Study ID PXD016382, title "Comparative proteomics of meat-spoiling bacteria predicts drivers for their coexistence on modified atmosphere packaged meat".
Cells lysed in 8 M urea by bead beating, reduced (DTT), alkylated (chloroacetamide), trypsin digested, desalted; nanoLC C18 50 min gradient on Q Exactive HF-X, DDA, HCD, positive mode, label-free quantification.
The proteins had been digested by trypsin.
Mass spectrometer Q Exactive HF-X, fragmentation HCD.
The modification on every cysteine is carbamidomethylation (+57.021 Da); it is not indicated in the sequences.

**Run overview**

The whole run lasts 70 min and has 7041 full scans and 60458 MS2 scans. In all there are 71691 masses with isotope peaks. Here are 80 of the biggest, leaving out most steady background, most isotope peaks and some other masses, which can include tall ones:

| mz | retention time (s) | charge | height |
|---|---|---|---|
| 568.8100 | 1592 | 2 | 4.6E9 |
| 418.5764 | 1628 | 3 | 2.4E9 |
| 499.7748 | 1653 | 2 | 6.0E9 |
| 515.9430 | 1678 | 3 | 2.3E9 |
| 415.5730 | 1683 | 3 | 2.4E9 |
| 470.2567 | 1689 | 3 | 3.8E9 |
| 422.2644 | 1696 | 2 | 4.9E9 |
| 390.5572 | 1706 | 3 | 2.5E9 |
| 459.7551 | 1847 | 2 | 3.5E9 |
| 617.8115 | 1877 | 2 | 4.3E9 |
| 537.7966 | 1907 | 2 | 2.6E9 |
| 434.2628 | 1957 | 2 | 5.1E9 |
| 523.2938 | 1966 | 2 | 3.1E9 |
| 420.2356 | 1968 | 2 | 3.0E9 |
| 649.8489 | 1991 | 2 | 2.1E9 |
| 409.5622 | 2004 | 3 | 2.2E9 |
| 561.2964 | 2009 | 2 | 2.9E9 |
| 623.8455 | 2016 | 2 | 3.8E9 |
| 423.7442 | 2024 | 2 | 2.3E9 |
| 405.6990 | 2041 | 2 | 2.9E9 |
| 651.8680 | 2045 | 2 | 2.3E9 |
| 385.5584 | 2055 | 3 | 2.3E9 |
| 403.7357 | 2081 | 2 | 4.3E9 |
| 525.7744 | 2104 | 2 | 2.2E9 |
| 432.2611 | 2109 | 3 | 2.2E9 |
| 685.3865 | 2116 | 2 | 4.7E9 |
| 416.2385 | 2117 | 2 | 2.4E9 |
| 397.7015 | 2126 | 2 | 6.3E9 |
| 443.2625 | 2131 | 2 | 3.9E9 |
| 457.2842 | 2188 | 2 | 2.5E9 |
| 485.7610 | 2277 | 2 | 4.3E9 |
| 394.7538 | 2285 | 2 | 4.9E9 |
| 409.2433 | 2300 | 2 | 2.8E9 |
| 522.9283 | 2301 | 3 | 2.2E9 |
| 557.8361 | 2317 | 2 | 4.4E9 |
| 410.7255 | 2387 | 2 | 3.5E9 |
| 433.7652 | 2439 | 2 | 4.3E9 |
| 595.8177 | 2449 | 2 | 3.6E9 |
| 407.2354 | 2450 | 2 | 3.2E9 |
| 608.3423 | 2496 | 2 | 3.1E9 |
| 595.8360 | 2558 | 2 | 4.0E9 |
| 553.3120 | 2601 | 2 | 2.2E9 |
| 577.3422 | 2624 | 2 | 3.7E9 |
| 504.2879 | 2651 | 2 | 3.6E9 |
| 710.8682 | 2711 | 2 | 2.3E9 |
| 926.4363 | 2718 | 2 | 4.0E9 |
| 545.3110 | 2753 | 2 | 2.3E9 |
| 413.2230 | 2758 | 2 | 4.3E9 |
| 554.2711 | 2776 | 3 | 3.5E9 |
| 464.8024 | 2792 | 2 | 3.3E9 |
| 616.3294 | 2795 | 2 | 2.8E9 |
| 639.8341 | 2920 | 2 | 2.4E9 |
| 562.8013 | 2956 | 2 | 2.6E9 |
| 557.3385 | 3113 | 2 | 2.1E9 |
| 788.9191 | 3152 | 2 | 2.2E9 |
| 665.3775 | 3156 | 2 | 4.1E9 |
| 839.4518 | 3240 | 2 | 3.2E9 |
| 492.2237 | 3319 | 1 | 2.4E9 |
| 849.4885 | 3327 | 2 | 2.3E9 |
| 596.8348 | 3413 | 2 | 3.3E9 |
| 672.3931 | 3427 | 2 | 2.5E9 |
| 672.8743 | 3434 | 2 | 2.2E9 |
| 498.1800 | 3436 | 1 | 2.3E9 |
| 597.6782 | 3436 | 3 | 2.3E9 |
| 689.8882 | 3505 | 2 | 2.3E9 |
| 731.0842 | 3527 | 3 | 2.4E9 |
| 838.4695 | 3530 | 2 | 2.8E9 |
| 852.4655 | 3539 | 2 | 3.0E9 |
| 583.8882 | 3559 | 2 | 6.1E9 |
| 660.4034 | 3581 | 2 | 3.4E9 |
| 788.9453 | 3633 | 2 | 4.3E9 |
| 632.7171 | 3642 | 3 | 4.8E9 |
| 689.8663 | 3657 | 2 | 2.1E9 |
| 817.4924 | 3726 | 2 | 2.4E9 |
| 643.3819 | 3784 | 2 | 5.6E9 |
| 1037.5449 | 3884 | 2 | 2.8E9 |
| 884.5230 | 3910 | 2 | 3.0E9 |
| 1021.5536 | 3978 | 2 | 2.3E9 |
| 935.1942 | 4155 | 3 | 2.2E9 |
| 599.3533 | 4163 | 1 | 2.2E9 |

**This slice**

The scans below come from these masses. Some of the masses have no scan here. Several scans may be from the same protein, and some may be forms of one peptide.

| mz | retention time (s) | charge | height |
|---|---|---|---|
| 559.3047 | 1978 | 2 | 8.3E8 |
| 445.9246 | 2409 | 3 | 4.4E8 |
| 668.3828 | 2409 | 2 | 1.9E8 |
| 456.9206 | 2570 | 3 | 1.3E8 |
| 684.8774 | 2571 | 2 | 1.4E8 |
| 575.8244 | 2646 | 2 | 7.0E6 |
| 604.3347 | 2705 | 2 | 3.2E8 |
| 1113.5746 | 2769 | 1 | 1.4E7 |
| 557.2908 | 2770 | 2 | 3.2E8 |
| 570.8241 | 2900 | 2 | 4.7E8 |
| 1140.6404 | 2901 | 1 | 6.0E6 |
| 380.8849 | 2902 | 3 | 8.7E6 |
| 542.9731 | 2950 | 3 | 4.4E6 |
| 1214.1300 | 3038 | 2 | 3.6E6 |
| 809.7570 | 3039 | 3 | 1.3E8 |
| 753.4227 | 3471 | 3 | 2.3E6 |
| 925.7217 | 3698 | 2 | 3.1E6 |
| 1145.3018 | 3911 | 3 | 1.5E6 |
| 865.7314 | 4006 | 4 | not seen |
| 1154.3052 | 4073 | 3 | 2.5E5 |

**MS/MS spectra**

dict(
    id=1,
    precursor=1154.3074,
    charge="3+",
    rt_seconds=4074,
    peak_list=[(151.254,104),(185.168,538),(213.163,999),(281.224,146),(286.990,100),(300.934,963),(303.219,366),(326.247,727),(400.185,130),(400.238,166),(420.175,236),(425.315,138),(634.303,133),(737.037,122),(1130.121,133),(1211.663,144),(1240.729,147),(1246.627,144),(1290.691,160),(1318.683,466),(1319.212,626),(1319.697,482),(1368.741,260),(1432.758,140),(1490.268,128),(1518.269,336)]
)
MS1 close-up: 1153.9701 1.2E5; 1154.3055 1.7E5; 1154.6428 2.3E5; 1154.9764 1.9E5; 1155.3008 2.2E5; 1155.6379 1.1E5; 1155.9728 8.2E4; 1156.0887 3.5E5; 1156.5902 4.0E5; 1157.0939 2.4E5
Candidate sequences:
#1 VILVGDGAVGSAYAFSLVN(deam)QGIGNELGIIDVDKR | weak
#2 VILVGDGAVGSAYAFSLVNQGIGN(deam)ELGIIDVDKR | very weak
Annotation (top candidate): 185.168 [a2], 213.163 [b2], 303.219 [y2], 326.247 [b3], 400.238 [y3-H2O], 425.315 [b4], 1130.121 [y21 2+], 1211.663 [y22 2+], 1290.691 [y24 2+], 1319.212 [y25 2+], 1368.741 [y26 2+], 1432.758 [y28 2+], 1490.268 [y29 2+]

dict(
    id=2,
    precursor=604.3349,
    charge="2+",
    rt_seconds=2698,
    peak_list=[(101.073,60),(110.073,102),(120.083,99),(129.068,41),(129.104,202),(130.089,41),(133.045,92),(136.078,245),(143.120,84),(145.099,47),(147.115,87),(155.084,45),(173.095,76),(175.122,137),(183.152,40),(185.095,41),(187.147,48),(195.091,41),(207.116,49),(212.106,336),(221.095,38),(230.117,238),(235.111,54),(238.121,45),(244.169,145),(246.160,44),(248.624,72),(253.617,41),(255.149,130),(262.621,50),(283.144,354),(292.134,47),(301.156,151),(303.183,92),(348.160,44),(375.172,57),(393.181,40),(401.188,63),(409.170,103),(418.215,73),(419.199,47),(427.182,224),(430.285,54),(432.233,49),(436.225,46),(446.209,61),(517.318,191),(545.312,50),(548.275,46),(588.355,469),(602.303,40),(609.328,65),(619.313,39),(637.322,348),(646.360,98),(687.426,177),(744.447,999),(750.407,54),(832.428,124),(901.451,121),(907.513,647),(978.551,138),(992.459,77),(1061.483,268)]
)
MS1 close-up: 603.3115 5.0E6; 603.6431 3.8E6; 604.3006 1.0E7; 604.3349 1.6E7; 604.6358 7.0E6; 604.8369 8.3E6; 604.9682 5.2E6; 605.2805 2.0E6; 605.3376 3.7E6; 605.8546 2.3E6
Candidate sequences:
#1 GATAYGVASALAR | very strong
Annotation: 101.073 [a2], 129.068 [b2], 136.078 [Imm-Y], 145.099 [int. AT-CO], 155.084 [int. AT-H2O], 173.095 [int. AT], 175.122 [y1], 207.116 [int. AY-CO], 212.106 [b3-H2O], 221.095 [int. YG], 230.117 [b3], 235.111 [int. AY], 246.160 [y2], 283.144 [b4-H2O], 292.134 [int. AYG], 301.156 [b4], 393.181 [int. TAYG], 430.285 [y4], 446.209 [b5-H2O], 517.318 [y5], 588.355 [y6], 602.303 [b7-H2O], 687.426 [y7], 744.447 [y8], 907.513 [y9], 978.551 [y10]

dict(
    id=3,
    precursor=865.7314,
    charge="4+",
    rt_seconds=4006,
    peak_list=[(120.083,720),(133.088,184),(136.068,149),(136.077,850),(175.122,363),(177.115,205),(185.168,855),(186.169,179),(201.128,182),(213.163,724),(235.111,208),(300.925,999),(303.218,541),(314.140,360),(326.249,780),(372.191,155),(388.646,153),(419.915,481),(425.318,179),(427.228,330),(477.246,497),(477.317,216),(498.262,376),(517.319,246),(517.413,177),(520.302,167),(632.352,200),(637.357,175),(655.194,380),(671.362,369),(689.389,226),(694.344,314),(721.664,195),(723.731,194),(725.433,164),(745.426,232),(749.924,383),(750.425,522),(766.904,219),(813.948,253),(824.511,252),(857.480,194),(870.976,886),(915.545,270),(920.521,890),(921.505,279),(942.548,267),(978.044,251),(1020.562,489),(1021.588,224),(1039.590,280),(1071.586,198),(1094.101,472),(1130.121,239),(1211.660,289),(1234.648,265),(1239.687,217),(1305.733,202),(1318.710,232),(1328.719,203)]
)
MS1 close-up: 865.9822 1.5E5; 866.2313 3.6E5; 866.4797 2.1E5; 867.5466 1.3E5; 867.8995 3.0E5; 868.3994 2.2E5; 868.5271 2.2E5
Candidate sequences:
#1 VILVGDGAVGSAYAFSLVNQGIGNELGIIDVDKR | strong
Annotation: 120.083 [Imm-F], 136.077 [Imm-Y], 175.122 [y1], 185.168 [a2], 186.169 [a2 13C], 213.163 [b2], 235.111 [int. AY], 303.218 [y2], 326.249 [b3], 425.318 [b4], 517.319 [y4], 632.352 [y5], 725.433 [b8], 745.426 [y6], 749.924 [y14 2+], 750.425 [y14 2+ 13C], 813.948 [y15 2+], 824.511 [b9], 870.976 [y16 2+], 915.545 [y8], 920.521 [y17 2+], 1020.562 [y19 2+], 1021.588 [b12-H2O], 1039.590 [b12], 1094.101 [y20 2+], 1318.710 [y25 2+], 1328.719 [y12]

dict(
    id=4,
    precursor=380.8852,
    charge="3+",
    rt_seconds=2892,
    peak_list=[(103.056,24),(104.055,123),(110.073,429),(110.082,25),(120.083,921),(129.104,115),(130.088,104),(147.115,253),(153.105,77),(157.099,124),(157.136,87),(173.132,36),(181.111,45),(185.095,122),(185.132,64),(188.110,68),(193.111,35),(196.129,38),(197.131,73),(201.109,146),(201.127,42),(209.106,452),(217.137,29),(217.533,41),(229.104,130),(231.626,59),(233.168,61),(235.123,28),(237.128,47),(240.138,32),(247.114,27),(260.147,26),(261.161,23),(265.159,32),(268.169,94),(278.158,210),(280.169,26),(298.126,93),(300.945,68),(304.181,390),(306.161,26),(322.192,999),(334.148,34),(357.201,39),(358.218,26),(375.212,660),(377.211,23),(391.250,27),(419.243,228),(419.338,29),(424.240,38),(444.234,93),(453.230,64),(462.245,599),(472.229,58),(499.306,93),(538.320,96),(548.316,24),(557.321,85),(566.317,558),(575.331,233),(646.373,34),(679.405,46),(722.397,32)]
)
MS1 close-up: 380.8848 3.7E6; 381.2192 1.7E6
Candidate sequences:
#1 HALPFLSPMK | very strong
Annotation: 104.055 [Imm-M], 110.073 [Imm-H], 120.083 [Imm-F], 129.104 [y1-H2O], 130.088 [y1-NH3], 147.115 [y1], 157.099 [int. SP-CO], 157.136 [int. AL-CO], 173.132 [int. LS-CO], 181.111 [a2], 185.095 [int. SP], 185.132 [int. AL], 188.110 [y3 2+], 201.109 [int. PM-CO], 201.127 [int. LS], 209.106 [b2], 229.104 [int. PM], 231.626 [y4 2+], 233.168 [int. FL-CO], 260.147 [y2-H2O], 261.161 [int. FL], 278.158 [y2], 304.181 [b3-H2O], 322.192 [b3], 357.201 [y3-H2O], 358.218 [int. LPF], 375.212 [y3], 391.250 [a4], 419.243 [b4], 444.234 [y4-H2O], 462.245 [y4], 538.320 [a5], 557.321 [y5-H2O], 566.317 [b5], 575.331 [y5], 679.405 [b6], 722.397 [y6]

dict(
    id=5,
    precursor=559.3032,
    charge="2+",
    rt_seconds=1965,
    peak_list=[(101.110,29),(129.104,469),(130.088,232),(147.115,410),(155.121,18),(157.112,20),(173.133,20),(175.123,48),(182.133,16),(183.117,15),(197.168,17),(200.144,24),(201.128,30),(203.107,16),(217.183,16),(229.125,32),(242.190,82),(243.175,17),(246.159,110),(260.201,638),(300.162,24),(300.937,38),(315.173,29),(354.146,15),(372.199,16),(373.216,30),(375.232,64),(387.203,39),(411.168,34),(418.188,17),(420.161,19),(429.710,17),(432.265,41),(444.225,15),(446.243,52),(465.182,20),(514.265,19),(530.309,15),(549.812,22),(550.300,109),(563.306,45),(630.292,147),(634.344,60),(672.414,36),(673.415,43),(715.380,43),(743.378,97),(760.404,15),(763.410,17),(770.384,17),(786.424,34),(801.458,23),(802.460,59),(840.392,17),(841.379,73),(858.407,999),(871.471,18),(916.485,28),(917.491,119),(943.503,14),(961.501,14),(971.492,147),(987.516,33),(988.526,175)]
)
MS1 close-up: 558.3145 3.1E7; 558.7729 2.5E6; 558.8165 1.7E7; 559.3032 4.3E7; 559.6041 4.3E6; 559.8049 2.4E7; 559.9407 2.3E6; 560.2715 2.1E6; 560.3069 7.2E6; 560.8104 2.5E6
Candidate sequences:
#1 RTEGDALDLK | very strong
Annotation: 101.110 [Imm-K], 129.104 [y1-H2O], 130.088 [y1-NH3], 147.115 [y1], 242.190 [y2-H2O], 243.175 [y2-NH3], 260.201 [y2], 300.162 [int. DAL], 375.232 [y3], 387.203 [b3], 429.710 [b8 2+], 444.225 [b4], 550.300 [prec-H2O 2+], 630.292 [b6], 715.380 [a7], 743.378 [b7], 840.392 [b8-H2O], 841.379 [b8-NH3], 858.407 [b8], 943.503 [a9], 961.501 [y9], 971.492 [b9]
Probable second peptide in the scan: KADELIAEAR [z=2] - 175.123 [y1], 200.144 [b2], 246.159 [y2], 315.173 [b3], 446.243 [y4], 672.414 [y6], 801.458 [y7], 916.485 [y8]

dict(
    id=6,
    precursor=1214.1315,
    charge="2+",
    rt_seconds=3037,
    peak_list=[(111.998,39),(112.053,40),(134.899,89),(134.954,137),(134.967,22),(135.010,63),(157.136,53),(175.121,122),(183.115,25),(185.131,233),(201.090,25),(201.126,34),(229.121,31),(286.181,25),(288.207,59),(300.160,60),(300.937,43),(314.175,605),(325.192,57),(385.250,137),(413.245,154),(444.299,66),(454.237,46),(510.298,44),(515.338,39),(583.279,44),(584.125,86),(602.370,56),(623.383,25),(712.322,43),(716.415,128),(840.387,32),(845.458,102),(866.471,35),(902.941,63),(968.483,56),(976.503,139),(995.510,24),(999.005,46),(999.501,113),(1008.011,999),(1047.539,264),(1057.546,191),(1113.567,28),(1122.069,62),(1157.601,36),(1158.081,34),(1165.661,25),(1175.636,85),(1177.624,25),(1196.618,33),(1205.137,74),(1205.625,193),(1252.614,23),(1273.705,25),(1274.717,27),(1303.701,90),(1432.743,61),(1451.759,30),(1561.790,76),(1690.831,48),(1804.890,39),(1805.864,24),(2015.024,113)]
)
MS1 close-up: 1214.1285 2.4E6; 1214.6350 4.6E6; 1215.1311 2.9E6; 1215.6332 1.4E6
Candidate sequences:
#1 IAEVPLNEEEQKAMENSAGVLR | very strong
Annotation: 157.136 [a2], 175.121 [y1], 185.131 [b2], 201.090 [int. AE], 201.126 [int. EV-CO], 229.121 [int. EV], 286.181 [a3], 288.207 [y2], 300.160 [int. AEV], 314.175 [b3], 325.192 [int. PLN], 385.250 [a4], 413.245 [b4], 444.299 [y4], 454.237 [int. PLNE], 510.298 [b5], 515.338 [y5], 583.279 [int. PLNEE], 602.370 [y6], 623.383 [b6], 712.322 [int. PLNEEE], 716.415 [y7], 845.458 [y8], 866.471 [b8], 902.941 [y16 2+], 976.503 [y9], 995.510 [b9], 999.005 [y18-H2O 2+], 999.501 [y18-NH3 2+], 1008.011 [y18 2+], 1047.539 [y10], 1057.546 [y19 2+], 1122.069 [y20 2+], 1175.636 [y11], 1205.625 [prec-NH3 2+], 1252.614 [b11], 1303.701 [y12], 1432.743 [y13], 1451.759 [b13], 1561.790 [y14], 1690.831 [y15], 1804.890 [y16], 2015.024 [y18]

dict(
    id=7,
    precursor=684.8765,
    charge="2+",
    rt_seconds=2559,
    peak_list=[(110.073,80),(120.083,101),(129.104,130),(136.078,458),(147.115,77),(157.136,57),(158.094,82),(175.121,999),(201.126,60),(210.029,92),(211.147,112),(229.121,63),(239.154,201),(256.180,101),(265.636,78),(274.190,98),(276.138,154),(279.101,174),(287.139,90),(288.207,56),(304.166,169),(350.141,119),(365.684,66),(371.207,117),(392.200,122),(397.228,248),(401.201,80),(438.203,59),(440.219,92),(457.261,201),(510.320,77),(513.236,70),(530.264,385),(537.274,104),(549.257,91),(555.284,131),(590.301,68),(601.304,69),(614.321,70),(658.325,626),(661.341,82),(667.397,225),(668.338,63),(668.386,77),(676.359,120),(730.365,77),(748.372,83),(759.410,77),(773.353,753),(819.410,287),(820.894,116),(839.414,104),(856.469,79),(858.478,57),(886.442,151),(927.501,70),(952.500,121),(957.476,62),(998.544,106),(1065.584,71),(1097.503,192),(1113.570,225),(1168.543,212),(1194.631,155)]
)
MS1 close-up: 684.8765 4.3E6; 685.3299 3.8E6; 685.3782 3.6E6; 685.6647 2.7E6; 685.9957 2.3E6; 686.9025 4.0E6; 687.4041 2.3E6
Candidate sequences:
#1 VRDAAYYIIER | very strong
Annotation: 136.078 [Imm-Y], 158.094 [y1-NH3], 175.121 [y1], 239.154 [b2-NH3], 256.180 [b2], 287.139 [y2-NH3], 304.166 [y2], 371.207 [b3], 676.359 [prec-NH3 2+], 839.414 [b7], 856.469 [y6], 927.501 [y7], 952.500 [b8], 998.544 [y8], 1065.584 [b9], 1113.570 [y9], 1194.631 [b10]

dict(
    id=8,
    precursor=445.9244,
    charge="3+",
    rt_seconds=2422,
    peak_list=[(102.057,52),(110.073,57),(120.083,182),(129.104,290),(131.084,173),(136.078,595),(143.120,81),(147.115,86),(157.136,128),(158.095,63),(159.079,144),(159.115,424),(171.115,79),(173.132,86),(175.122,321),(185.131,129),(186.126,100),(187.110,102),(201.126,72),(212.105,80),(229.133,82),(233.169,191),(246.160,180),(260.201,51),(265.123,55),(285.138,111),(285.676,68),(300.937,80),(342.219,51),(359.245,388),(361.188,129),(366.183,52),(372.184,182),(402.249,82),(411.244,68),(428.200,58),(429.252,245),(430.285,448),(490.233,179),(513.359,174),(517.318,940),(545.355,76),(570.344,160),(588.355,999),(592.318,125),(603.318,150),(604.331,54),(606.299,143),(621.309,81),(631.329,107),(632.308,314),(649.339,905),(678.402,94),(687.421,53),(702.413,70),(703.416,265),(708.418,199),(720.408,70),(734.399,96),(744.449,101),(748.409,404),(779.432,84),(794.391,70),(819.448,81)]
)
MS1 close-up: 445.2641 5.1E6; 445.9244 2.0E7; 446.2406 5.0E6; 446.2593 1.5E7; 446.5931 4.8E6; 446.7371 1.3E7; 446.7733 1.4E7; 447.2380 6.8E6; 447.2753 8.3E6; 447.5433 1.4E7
Relative to scan 2, the neutral mass is about 128.10 Da heavier. The peaks in common include scan 2's y1, y2, y4, y5, y6, y7 and y8. Shifted by that mass: scan 2's b4 to 429.252 (b5 here).
Candidate sequences:
#1 KGATAYGVASALAR | very strong
Annotation: 120.083 [b3-H2O 2+], 131.084 [int. AS-CO], 136.078 [Imm-Y], 143.120 [int. VA-CO], 157.136 [int. AL-CO], 158.095 [y1-NH3], 159.079 [int. AS], 171.115 [int. VA], 175.122 [y1], 185.131 [int. AL], 186.126 [b2], 229.133 [y2-NH3], 246.160 [y2], 285.676 [y6-H2O 2+], 342.219 [y3-NH3], 359.245 [y3], 411.244 [b5-H2O], 429.252 [b5], 430.285 [y4], 517.318 [y5], 570.344 [y6-H2O], 588.355 [y6], 592.318 [b6], 604.331 [y13 2+], 631.329 [b7-H2O], 632.308 [b7-NH3], 649.339 [b7], 687.421 [y7], 744.449 [y8], 748.409 [b8], 819.448 [b9]

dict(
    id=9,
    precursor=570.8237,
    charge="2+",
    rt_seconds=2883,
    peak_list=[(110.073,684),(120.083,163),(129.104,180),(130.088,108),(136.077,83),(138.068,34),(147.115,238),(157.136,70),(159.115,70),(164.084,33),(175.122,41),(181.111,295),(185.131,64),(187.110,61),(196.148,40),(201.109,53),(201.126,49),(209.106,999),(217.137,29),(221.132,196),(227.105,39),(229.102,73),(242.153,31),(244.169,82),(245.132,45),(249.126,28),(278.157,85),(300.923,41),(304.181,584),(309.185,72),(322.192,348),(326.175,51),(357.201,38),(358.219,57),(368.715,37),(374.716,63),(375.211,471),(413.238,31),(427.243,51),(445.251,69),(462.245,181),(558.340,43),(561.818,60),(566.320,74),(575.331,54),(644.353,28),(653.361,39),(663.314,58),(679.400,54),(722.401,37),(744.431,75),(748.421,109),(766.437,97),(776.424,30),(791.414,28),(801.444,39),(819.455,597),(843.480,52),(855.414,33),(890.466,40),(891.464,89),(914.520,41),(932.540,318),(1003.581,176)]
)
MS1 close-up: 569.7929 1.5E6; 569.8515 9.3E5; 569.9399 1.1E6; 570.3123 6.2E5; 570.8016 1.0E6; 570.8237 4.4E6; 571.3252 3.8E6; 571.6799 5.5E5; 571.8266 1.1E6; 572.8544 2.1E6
Same neutral mass as scan 4, at another charge and at about the same time. Shared peaks include scan 4's b5, b6, y1, y2, y3, y4, y5 and y6.
Candidate sequences:
#1 HALPFLSPMK | very strong
Annotation: 110.073 [Imm-H], 120.083 [Imm-F], 129.104 [y1-H2O], 130.088 [y1-NH3], 147.115 [y1], 157.136 [int. AL-CO], 181.111 [a2], 185.131 [int. AL], 201.109 [int. PM-CO], 201.126 [int. LS], 209.106 [b2], 217.137 [int. PF-CO], 229.102 [int. PM], 245.132 [int. PF], 278.157 [y2], 304.181 [b3-H2O], 322.192 [b3], 357.201 [y3-H2O], 358.219 [int. LPF], 374.716 [b7-H2O 2+], 375.211 [y3], 445.251 [int. PFLS], 462.245 [y4], 561.818 [prec-H2O 2+], 566.320 [b5], 575.331 [y5], 679.400 [b6], 722.401 [y6], 748.421 [b7-H2O], 766.437 [b7], 801.444 [y7-H2O], 819.455 [y7], 932.540 [y8], 1003.581 [y9]

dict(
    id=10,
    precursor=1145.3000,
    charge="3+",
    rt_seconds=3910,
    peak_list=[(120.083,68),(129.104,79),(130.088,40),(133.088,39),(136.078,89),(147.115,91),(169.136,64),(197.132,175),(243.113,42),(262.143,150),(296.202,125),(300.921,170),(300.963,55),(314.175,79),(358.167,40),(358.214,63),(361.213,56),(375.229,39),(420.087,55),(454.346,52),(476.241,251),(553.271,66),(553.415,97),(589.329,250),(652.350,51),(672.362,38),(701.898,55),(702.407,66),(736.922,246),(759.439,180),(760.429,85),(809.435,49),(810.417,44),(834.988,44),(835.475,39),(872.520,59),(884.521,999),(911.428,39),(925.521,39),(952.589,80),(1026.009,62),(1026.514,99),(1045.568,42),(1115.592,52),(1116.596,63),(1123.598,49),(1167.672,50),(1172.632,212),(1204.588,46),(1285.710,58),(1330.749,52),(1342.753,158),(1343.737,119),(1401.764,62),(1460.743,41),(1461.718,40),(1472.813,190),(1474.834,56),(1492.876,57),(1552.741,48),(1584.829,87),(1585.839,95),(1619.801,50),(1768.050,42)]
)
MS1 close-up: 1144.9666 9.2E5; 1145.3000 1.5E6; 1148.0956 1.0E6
Candidate sequences:
#1 KVILVGDGAVGSAYAFSLVNQGIGNELGIIDVDK with an M+2 precursor | moderate
#2 KVILVGDGAVGSAYAFSLVN(deam)QGIGNELGIIDVDK with an M+1 precursor | very weak
#3 KVILVGDGAVGSAYAFSLVNQ(deam)GIGNELGIIDVDK with an M+1 precursor | very weak
Annotation (top candidate): 120.083 [Imm-F], 129.104 [y1-H2O], 130.088 [y1-NH3], 136.078 [Imm-Y], 147.115 [y1], 262.143 [y2], 361.213 [y3], 454.346 [b4], 476.241 [y4], 553.415 [b5], 589.329 [y5], 702.407 [y6], 759.439 [y7], 809.435 [b17-H2O 2+], 872.520 [y8], 952.589 [b10], 1045.568 [b21 2+], 1115.592 [y10], 1116.596 [y10 13C], 1167.672 [b13], 1172.632 [y11], 1285.710 [y12], 1330.749 [b14], 1342.753 [y13], 1401.764 [b15], 1584.829 [y15], 1585.839 [b32 2+]

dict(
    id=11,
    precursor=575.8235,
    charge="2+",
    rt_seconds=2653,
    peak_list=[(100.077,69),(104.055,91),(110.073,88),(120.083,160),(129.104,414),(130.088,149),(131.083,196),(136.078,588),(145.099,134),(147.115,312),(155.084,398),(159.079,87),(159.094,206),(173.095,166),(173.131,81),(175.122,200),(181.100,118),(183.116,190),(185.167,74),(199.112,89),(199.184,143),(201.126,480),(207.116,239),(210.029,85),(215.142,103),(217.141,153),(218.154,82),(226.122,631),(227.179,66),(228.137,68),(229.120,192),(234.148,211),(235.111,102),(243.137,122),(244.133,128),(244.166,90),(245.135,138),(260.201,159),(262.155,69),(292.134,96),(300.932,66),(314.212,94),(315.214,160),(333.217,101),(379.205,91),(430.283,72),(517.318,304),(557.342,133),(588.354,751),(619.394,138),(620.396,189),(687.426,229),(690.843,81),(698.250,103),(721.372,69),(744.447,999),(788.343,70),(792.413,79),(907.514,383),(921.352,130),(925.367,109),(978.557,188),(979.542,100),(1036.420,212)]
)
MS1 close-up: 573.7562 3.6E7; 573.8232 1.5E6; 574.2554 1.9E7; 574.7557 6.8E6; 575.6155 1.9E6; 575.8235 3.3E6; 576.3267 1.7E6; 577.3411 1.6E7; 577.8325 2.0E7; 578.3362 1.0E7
Relative to scan 2, the neutral mass is about 57.02 Da lighter. The peaks in common include scan 2's y1, y4, y5, y6, y7, y8, y9 and y10. Moved by the same mass: that scan's b3 to 173.095 (b2 here), b4 to 244.133 (b3 here).
Candidate sequences:
#1 ATAYGVASALAR | very strong
Annotation: 131.083 [int. AS-CO], 136.078 [Imm-Y], 145.099 [a2], 155.084 [b2-H2O], 159.079 [int. AS], 173.095 [b2], 175.122 [y1], 207.116 [int. AY-CO], 226.122 [b3-H2O], 228.137 [int. GVA], 235.111 [int. AY], 244.133 [b3], 292.134 [int. AYG], 430.283 [y4], 517.318 [y5], 588.354 [y6], 687.426 [y7], 744.447 [y8], 907.514 [y9], 978.557 [y10]

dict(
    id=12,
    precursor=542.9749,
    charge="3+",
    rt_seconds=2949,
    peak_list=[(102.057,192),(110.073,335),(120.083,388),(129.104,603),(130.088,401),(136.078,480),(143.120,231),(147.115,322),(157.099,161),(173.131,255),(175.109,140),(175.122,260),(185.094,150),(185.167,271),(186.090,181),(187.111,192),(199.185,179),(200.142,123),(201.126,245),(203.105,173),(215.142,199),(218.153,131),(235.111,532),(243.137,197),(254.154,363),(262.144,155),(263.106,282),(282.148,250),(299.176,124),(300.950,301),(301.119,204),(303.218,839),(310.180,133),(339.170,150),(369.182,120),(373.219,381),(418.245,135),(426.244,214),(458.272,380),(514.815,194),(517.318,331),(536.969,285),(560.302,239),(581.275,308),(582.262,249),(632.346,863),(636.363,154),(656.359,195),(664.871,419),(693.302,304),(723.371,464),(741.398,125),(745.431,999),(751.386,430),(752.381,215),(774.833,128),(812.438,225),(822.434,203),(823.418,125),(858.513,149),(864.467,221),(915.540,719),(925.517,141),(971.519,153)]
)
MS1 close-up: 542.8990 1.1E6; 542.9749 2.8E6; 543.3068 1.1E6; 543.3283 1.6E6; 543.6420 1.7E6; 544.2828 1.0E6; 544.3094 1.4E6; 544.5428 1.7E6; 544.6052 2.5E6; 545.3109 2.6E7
Compared with scan 3, the neutral mass is about 1832.99 Da lighter. Shared peaks include scan 3's y1, y2, y4, y5, y6 and y8.
Candidate sequences:
#1 QGIGNELGIIDVDKR | very strong
Annotation: 102.057 [Imm-E], 175.122 [y1], 186.090 [b2], 215.142 [int. EL-CO], 243.137 [int. EL], 282.148 [b3-NH3], 299.176 [b3], 301.119 [int. GNE], 303.218 [y2], 339.170 [b4-NH3], 373.219 [y6 2+], 418.245 [y3], 458.272 [y8 2+], 514.815 [y9 2+], 517.318 [y4], 536.969 [prec-H2O 3+], 581.275 [b6-H2O], 582.262 [b6-NH3], 632.346 [y5], 636.363 [y11 2+], 656.359 [y12-NH3 2+], 664.871 [y12 2+], 745.431 [y6], 751.386 [b8-H2O], 858.513 [y7], 864.467 [b9-H2O], 915.540 [y8]

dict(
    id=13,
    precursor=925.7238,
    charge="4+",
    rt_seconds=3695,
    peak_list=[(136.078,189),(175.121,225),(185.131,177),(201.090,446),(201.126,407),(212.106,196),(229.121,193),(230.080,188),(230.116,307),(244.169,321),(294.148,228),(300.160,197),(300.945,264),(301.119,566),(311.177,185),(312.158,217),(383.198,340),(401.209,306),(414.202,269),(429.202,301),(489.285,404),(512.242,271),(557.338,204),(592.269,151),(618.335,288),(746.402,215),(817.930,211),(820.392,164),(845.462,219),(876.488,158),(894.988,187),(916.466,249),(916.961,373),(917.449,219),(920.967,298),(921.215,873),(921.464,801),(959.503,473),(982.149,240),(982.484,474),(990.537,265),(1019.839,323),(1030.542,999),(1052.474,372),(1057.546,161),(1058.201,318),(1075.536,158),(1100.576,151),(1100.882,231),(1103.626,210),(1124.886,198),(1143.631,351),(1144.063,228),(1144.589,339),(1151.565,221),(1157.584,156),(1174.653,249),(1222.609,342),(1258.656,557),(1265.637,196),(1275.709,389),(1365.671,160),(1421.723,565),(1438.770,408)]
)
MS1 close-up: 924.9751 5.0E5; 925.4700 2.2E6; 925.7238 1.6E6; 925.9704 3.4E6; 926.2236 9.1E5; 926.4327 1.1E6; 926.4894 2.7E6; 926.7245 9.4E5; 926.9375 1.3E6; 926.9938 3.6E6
Candidate sequences:
#1 QTVAELIDVEAGSVHGYVLGEHGDSEFIAWSNIR with an M+1 precursor | strong
Annotation: 136.078 [Imm-Y], 175.121 [y1], 212.106 [b2-H2O], 230.116 [b2], 300.160 [int. VAE], 311.177 [b3-H2O], 312.158 [b3-NH3], 383.198 [b4-NH3], 401.209 [int. TVAE], 489.285 [y4], 512.242 [b5-NH3], 746.402 [y6], 920.967 [prec-H2O 4+], 921.215 [prec-NH3 4+], 921.464 [prec-NH3 4+ 13C], 982.149 [y27 3+], 982.484 [y27 3+ 13C], 1019.839 [y28 3+], 1057.546 [y29 3+], 1075.536 [y19 2+], 1144.063 [y20 2+], 1144.589 [b22-NH3 2+], 1265.637 [y23 2+], 1365.671 [y25 2+]

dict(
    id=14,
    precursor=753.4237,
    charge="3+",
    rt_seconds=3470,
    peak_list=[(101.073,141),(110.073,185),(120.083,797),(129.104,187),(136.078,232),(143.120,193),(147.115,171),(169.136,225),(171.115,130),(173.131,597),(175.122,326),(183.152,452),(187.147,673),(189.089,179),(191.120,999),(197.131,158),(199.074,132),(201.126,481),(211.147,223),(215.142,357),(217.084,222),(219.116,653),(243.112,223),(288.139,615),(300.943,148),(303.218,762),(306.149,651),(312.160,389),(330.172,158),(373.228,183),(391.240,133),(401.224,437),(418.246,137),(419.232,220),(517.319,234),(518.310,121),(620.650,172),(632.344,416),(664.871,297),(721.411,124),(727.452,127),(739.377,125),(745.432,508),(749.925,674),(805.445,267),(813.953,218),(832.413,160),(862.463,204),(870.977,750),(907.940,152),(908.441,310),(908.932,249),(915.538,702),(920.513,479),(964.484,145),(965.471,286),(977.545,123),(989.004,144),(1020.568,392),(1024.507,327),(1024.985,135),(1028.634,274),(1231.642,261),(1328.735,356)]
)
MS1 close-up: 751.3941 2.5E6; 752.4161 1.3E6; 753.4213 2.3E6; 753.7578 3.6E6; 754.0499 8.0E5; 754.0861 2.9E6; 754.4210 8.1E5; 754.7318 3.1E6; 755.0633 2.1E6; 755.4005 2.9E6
Compared with scan 12, this peptide measures about 631.35 Da heavier. Shared peaks include scan 12's y1, y2, y3, y4, y6, y8 and y12 2+.
Candidate sequences:
#1 AFSLVNQGIGNELGIIDVDKR | very strong
Annotation: 101.073 [Imm-Q], 120.083 [Imm-F], 143.120 [int. GI-CO], 171.115 [int. GI], 173.131 [int. SL-CO], 175.122 [y1], 191.120 [a2], 201.126 [int. SL], 219.116 [b2], 243.112 [int. NQ], 288.139 [b3-H2O], 303.218 [y2], 306.149 [b3], 391.240 [a4], 401.224 [b4-H2O], 418.246 [y3], 419.232 [b4], 517.319 [y4], 632.344 [b6], 664.871 [y12 2+], 721.411 [y13 2+], 745.432 [y6], 749.925 [y14 2+], 805.445 [y15-NH3 2+], 813.953 [y15 2+], 862.463 [y16-NH3 2+], 870.977 [y16 2+], 915.538 [y8], 920.513 [y17 2+], 1020.568 [y19 2+], 1328.735 [y12]

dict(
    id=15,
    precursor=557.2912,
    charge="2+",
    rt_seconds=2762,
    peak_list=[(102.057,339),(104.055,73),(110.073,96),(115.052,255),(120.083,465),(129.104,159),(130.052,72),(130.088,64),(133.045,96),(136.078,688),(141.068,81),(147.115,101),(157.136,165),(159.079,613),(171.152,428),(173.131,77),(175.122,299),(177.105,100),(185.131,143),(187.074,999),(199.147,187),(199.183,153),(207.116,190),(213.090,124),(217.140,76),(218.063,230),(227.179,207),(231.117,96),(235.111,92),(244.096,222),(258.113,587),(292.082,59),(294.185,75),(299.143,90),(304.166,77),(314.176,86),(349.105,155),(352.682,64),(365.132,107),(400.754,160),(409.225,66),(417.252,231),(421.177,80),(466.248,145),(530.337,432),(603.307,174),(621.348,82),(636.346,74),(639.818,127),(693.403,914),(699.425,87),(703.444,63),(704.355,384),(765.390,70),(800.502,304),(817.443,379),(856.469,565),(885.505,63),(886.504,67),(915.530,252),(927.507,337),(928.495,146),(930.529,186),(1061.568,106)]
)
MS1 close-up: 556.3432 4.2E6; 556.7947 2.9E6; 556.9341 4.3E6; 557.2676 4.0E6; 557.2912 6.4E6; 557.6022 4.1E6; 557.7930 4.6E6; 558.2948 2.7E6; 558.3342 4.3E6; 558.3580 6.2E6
Relative to scan 7, the neutral mass is about 255.17 Da lighter. The peaks in common include scan 7's y1, y2, y6 and y7.
Candidate sequences:
#1 DAAYYIIER | very strong
Annotation: 102.057 [Imm-E], 136.078 [Imm-Y], 159.079 [a2], 175.122 [y1], 187.074 [b2], 199.183 [int. II-CO], 207.116 [int. AY-CO], 227.179 [int. II], 235.111 [int. AY], 258.113 [b3], 304.166 [y2], 417.252 [y3], 421.177 [b4], 530.337 [y4], 693.403 [y5], 856.469 [y6], 927.507 [y7]
Probable second peptide in the scan: VVDPSGVISIK [z=2] - 147.115 [y1], 199.147 [b2], 314.176 [b3], 703.444 [y7], 800.502 [y8], 915.530 [y9]

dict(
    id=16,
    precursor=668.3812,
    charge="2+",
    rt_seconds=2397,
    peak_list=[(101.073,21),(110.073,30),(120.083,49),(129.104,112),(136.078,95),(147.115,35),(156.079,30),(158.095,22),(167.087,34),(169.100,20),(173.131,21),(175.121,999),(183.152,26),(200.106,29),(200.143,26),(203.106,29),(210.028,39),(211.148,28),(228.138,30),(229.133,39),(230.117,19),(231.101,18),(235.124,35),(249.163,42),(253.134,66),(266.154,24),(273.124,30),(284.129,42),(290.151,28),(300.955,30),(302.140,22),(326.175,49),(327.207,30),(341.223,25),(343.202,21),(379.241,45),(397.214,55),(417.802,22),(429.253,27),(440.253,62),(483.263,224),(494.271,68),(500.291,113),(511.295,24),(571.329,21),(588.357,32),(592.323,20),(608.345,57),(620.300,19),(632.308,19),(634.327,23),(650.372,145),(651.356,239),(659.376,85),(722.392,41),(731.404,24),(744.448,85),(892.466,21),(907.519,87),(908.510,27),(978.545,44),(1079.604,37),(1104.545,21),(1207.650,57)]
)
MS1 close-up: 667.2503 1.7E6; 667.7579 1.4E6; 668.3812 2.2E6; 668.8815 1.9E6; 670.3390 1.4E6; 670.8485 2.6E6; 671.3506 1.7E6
Same neutral mass as scan 8, in a different charge state and at about the same time. The peaks in common include that scan's b5, b6, y1, y6 and y8.
Candidate sequences:
#1 KGATAYGVASALAR | very strong
Annotation: 136.078 [Imm-Y], 158.095 [y1-NH3], 169.100 [b2-NH3], 175.121 [y1], 228.138 [int. GVA], 229.133 [y2-NH3], 230.117 [int. GAT], 343.202 [int. ASAL], 429.253 [b5], 500.291 [y5-NH3], 571.329 [y6-NH3], 588.357 [y6], 592.323 [b6], 632.308 [b7-NH3], 659.376 [prec-H2O 2+], 744.448 [y8], 907.519 [y9], 978.545 [y10], 1079.604 [y11], 1207.650 [y13]

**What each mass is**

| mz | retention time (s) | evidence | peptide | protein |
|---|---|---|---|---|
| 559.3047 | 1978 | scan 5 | RTEGDALDLK | ldh |
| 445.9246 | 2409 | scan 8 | KGATAYGVASALAR | ldh |
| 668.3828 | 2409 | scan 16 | KGATAYGVASALAR | ldh |
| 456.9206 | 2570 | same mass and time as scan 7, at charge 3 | VRDAAYYIIER | ldh |
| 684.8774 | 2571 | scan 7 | VRDAAYYIIER | ldh |
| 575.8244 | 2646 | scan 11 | ATAYGVASALAR | ldh |
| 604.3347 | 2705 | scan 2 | GATAYGVASALAR | ldh |
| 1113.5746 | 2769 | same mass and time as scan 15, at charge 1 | DAAYYIIER | ldh |
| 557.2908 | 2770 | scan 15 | DAAYYIIER | ldh |
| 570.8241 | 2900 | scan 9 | HALPFLSPMK | ldh |
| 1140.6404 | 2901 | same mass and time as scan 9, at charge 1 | HALPFLSPMK | ldh |
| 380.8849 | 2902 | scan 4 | HALPFLSPMK | ldh |
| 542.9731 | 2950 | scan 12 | QGIGNELGIIDVDKR | ldh |
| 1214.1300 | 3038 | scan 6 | IAEVPLNEEEQKAMENSAGVLR | ldh |
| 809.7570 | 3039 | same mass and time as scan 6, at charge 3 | IAEVPLNEEEQKAMENSAGVLR | ldh |
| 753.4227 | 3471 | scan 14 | AFSLVNQGIGNELGIIDVDKR | ldh |
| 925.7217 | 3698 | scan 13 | QTVAELIDVEAGSVHGYVLGEHGDSEFIAWSNIR with an M+1 precursor | ldh |
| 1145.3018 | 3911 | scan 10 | KVILVGDGAVGSAYAFSLVNQGIGNELGIIDVDK with an M+2 precursor (uncertain) | ldh |
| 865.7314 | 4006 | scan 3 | VILVGDGAVGSAYAFSLVNQGIGNELGIIDVDKR | ldh |
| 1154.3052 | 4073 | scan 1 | VILVGDGAVGSAYAFSLVN(deam)QGIGNELGIIDVDKR (only a guess) | ldh, if the peptide is right |

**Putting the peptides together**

- Scans 2, 3, 4, 5, 6, 7, 8, 9, 10, 11, 12, 13, 14, 15 and 16: 13 peptides of L-lactate dehydrogenase (ldh, A0A2X0QQL6). These scans cover residues 10-64, 159-192, 217-241 and 286-307 of its 321 residues. Scan 1 may belong here too.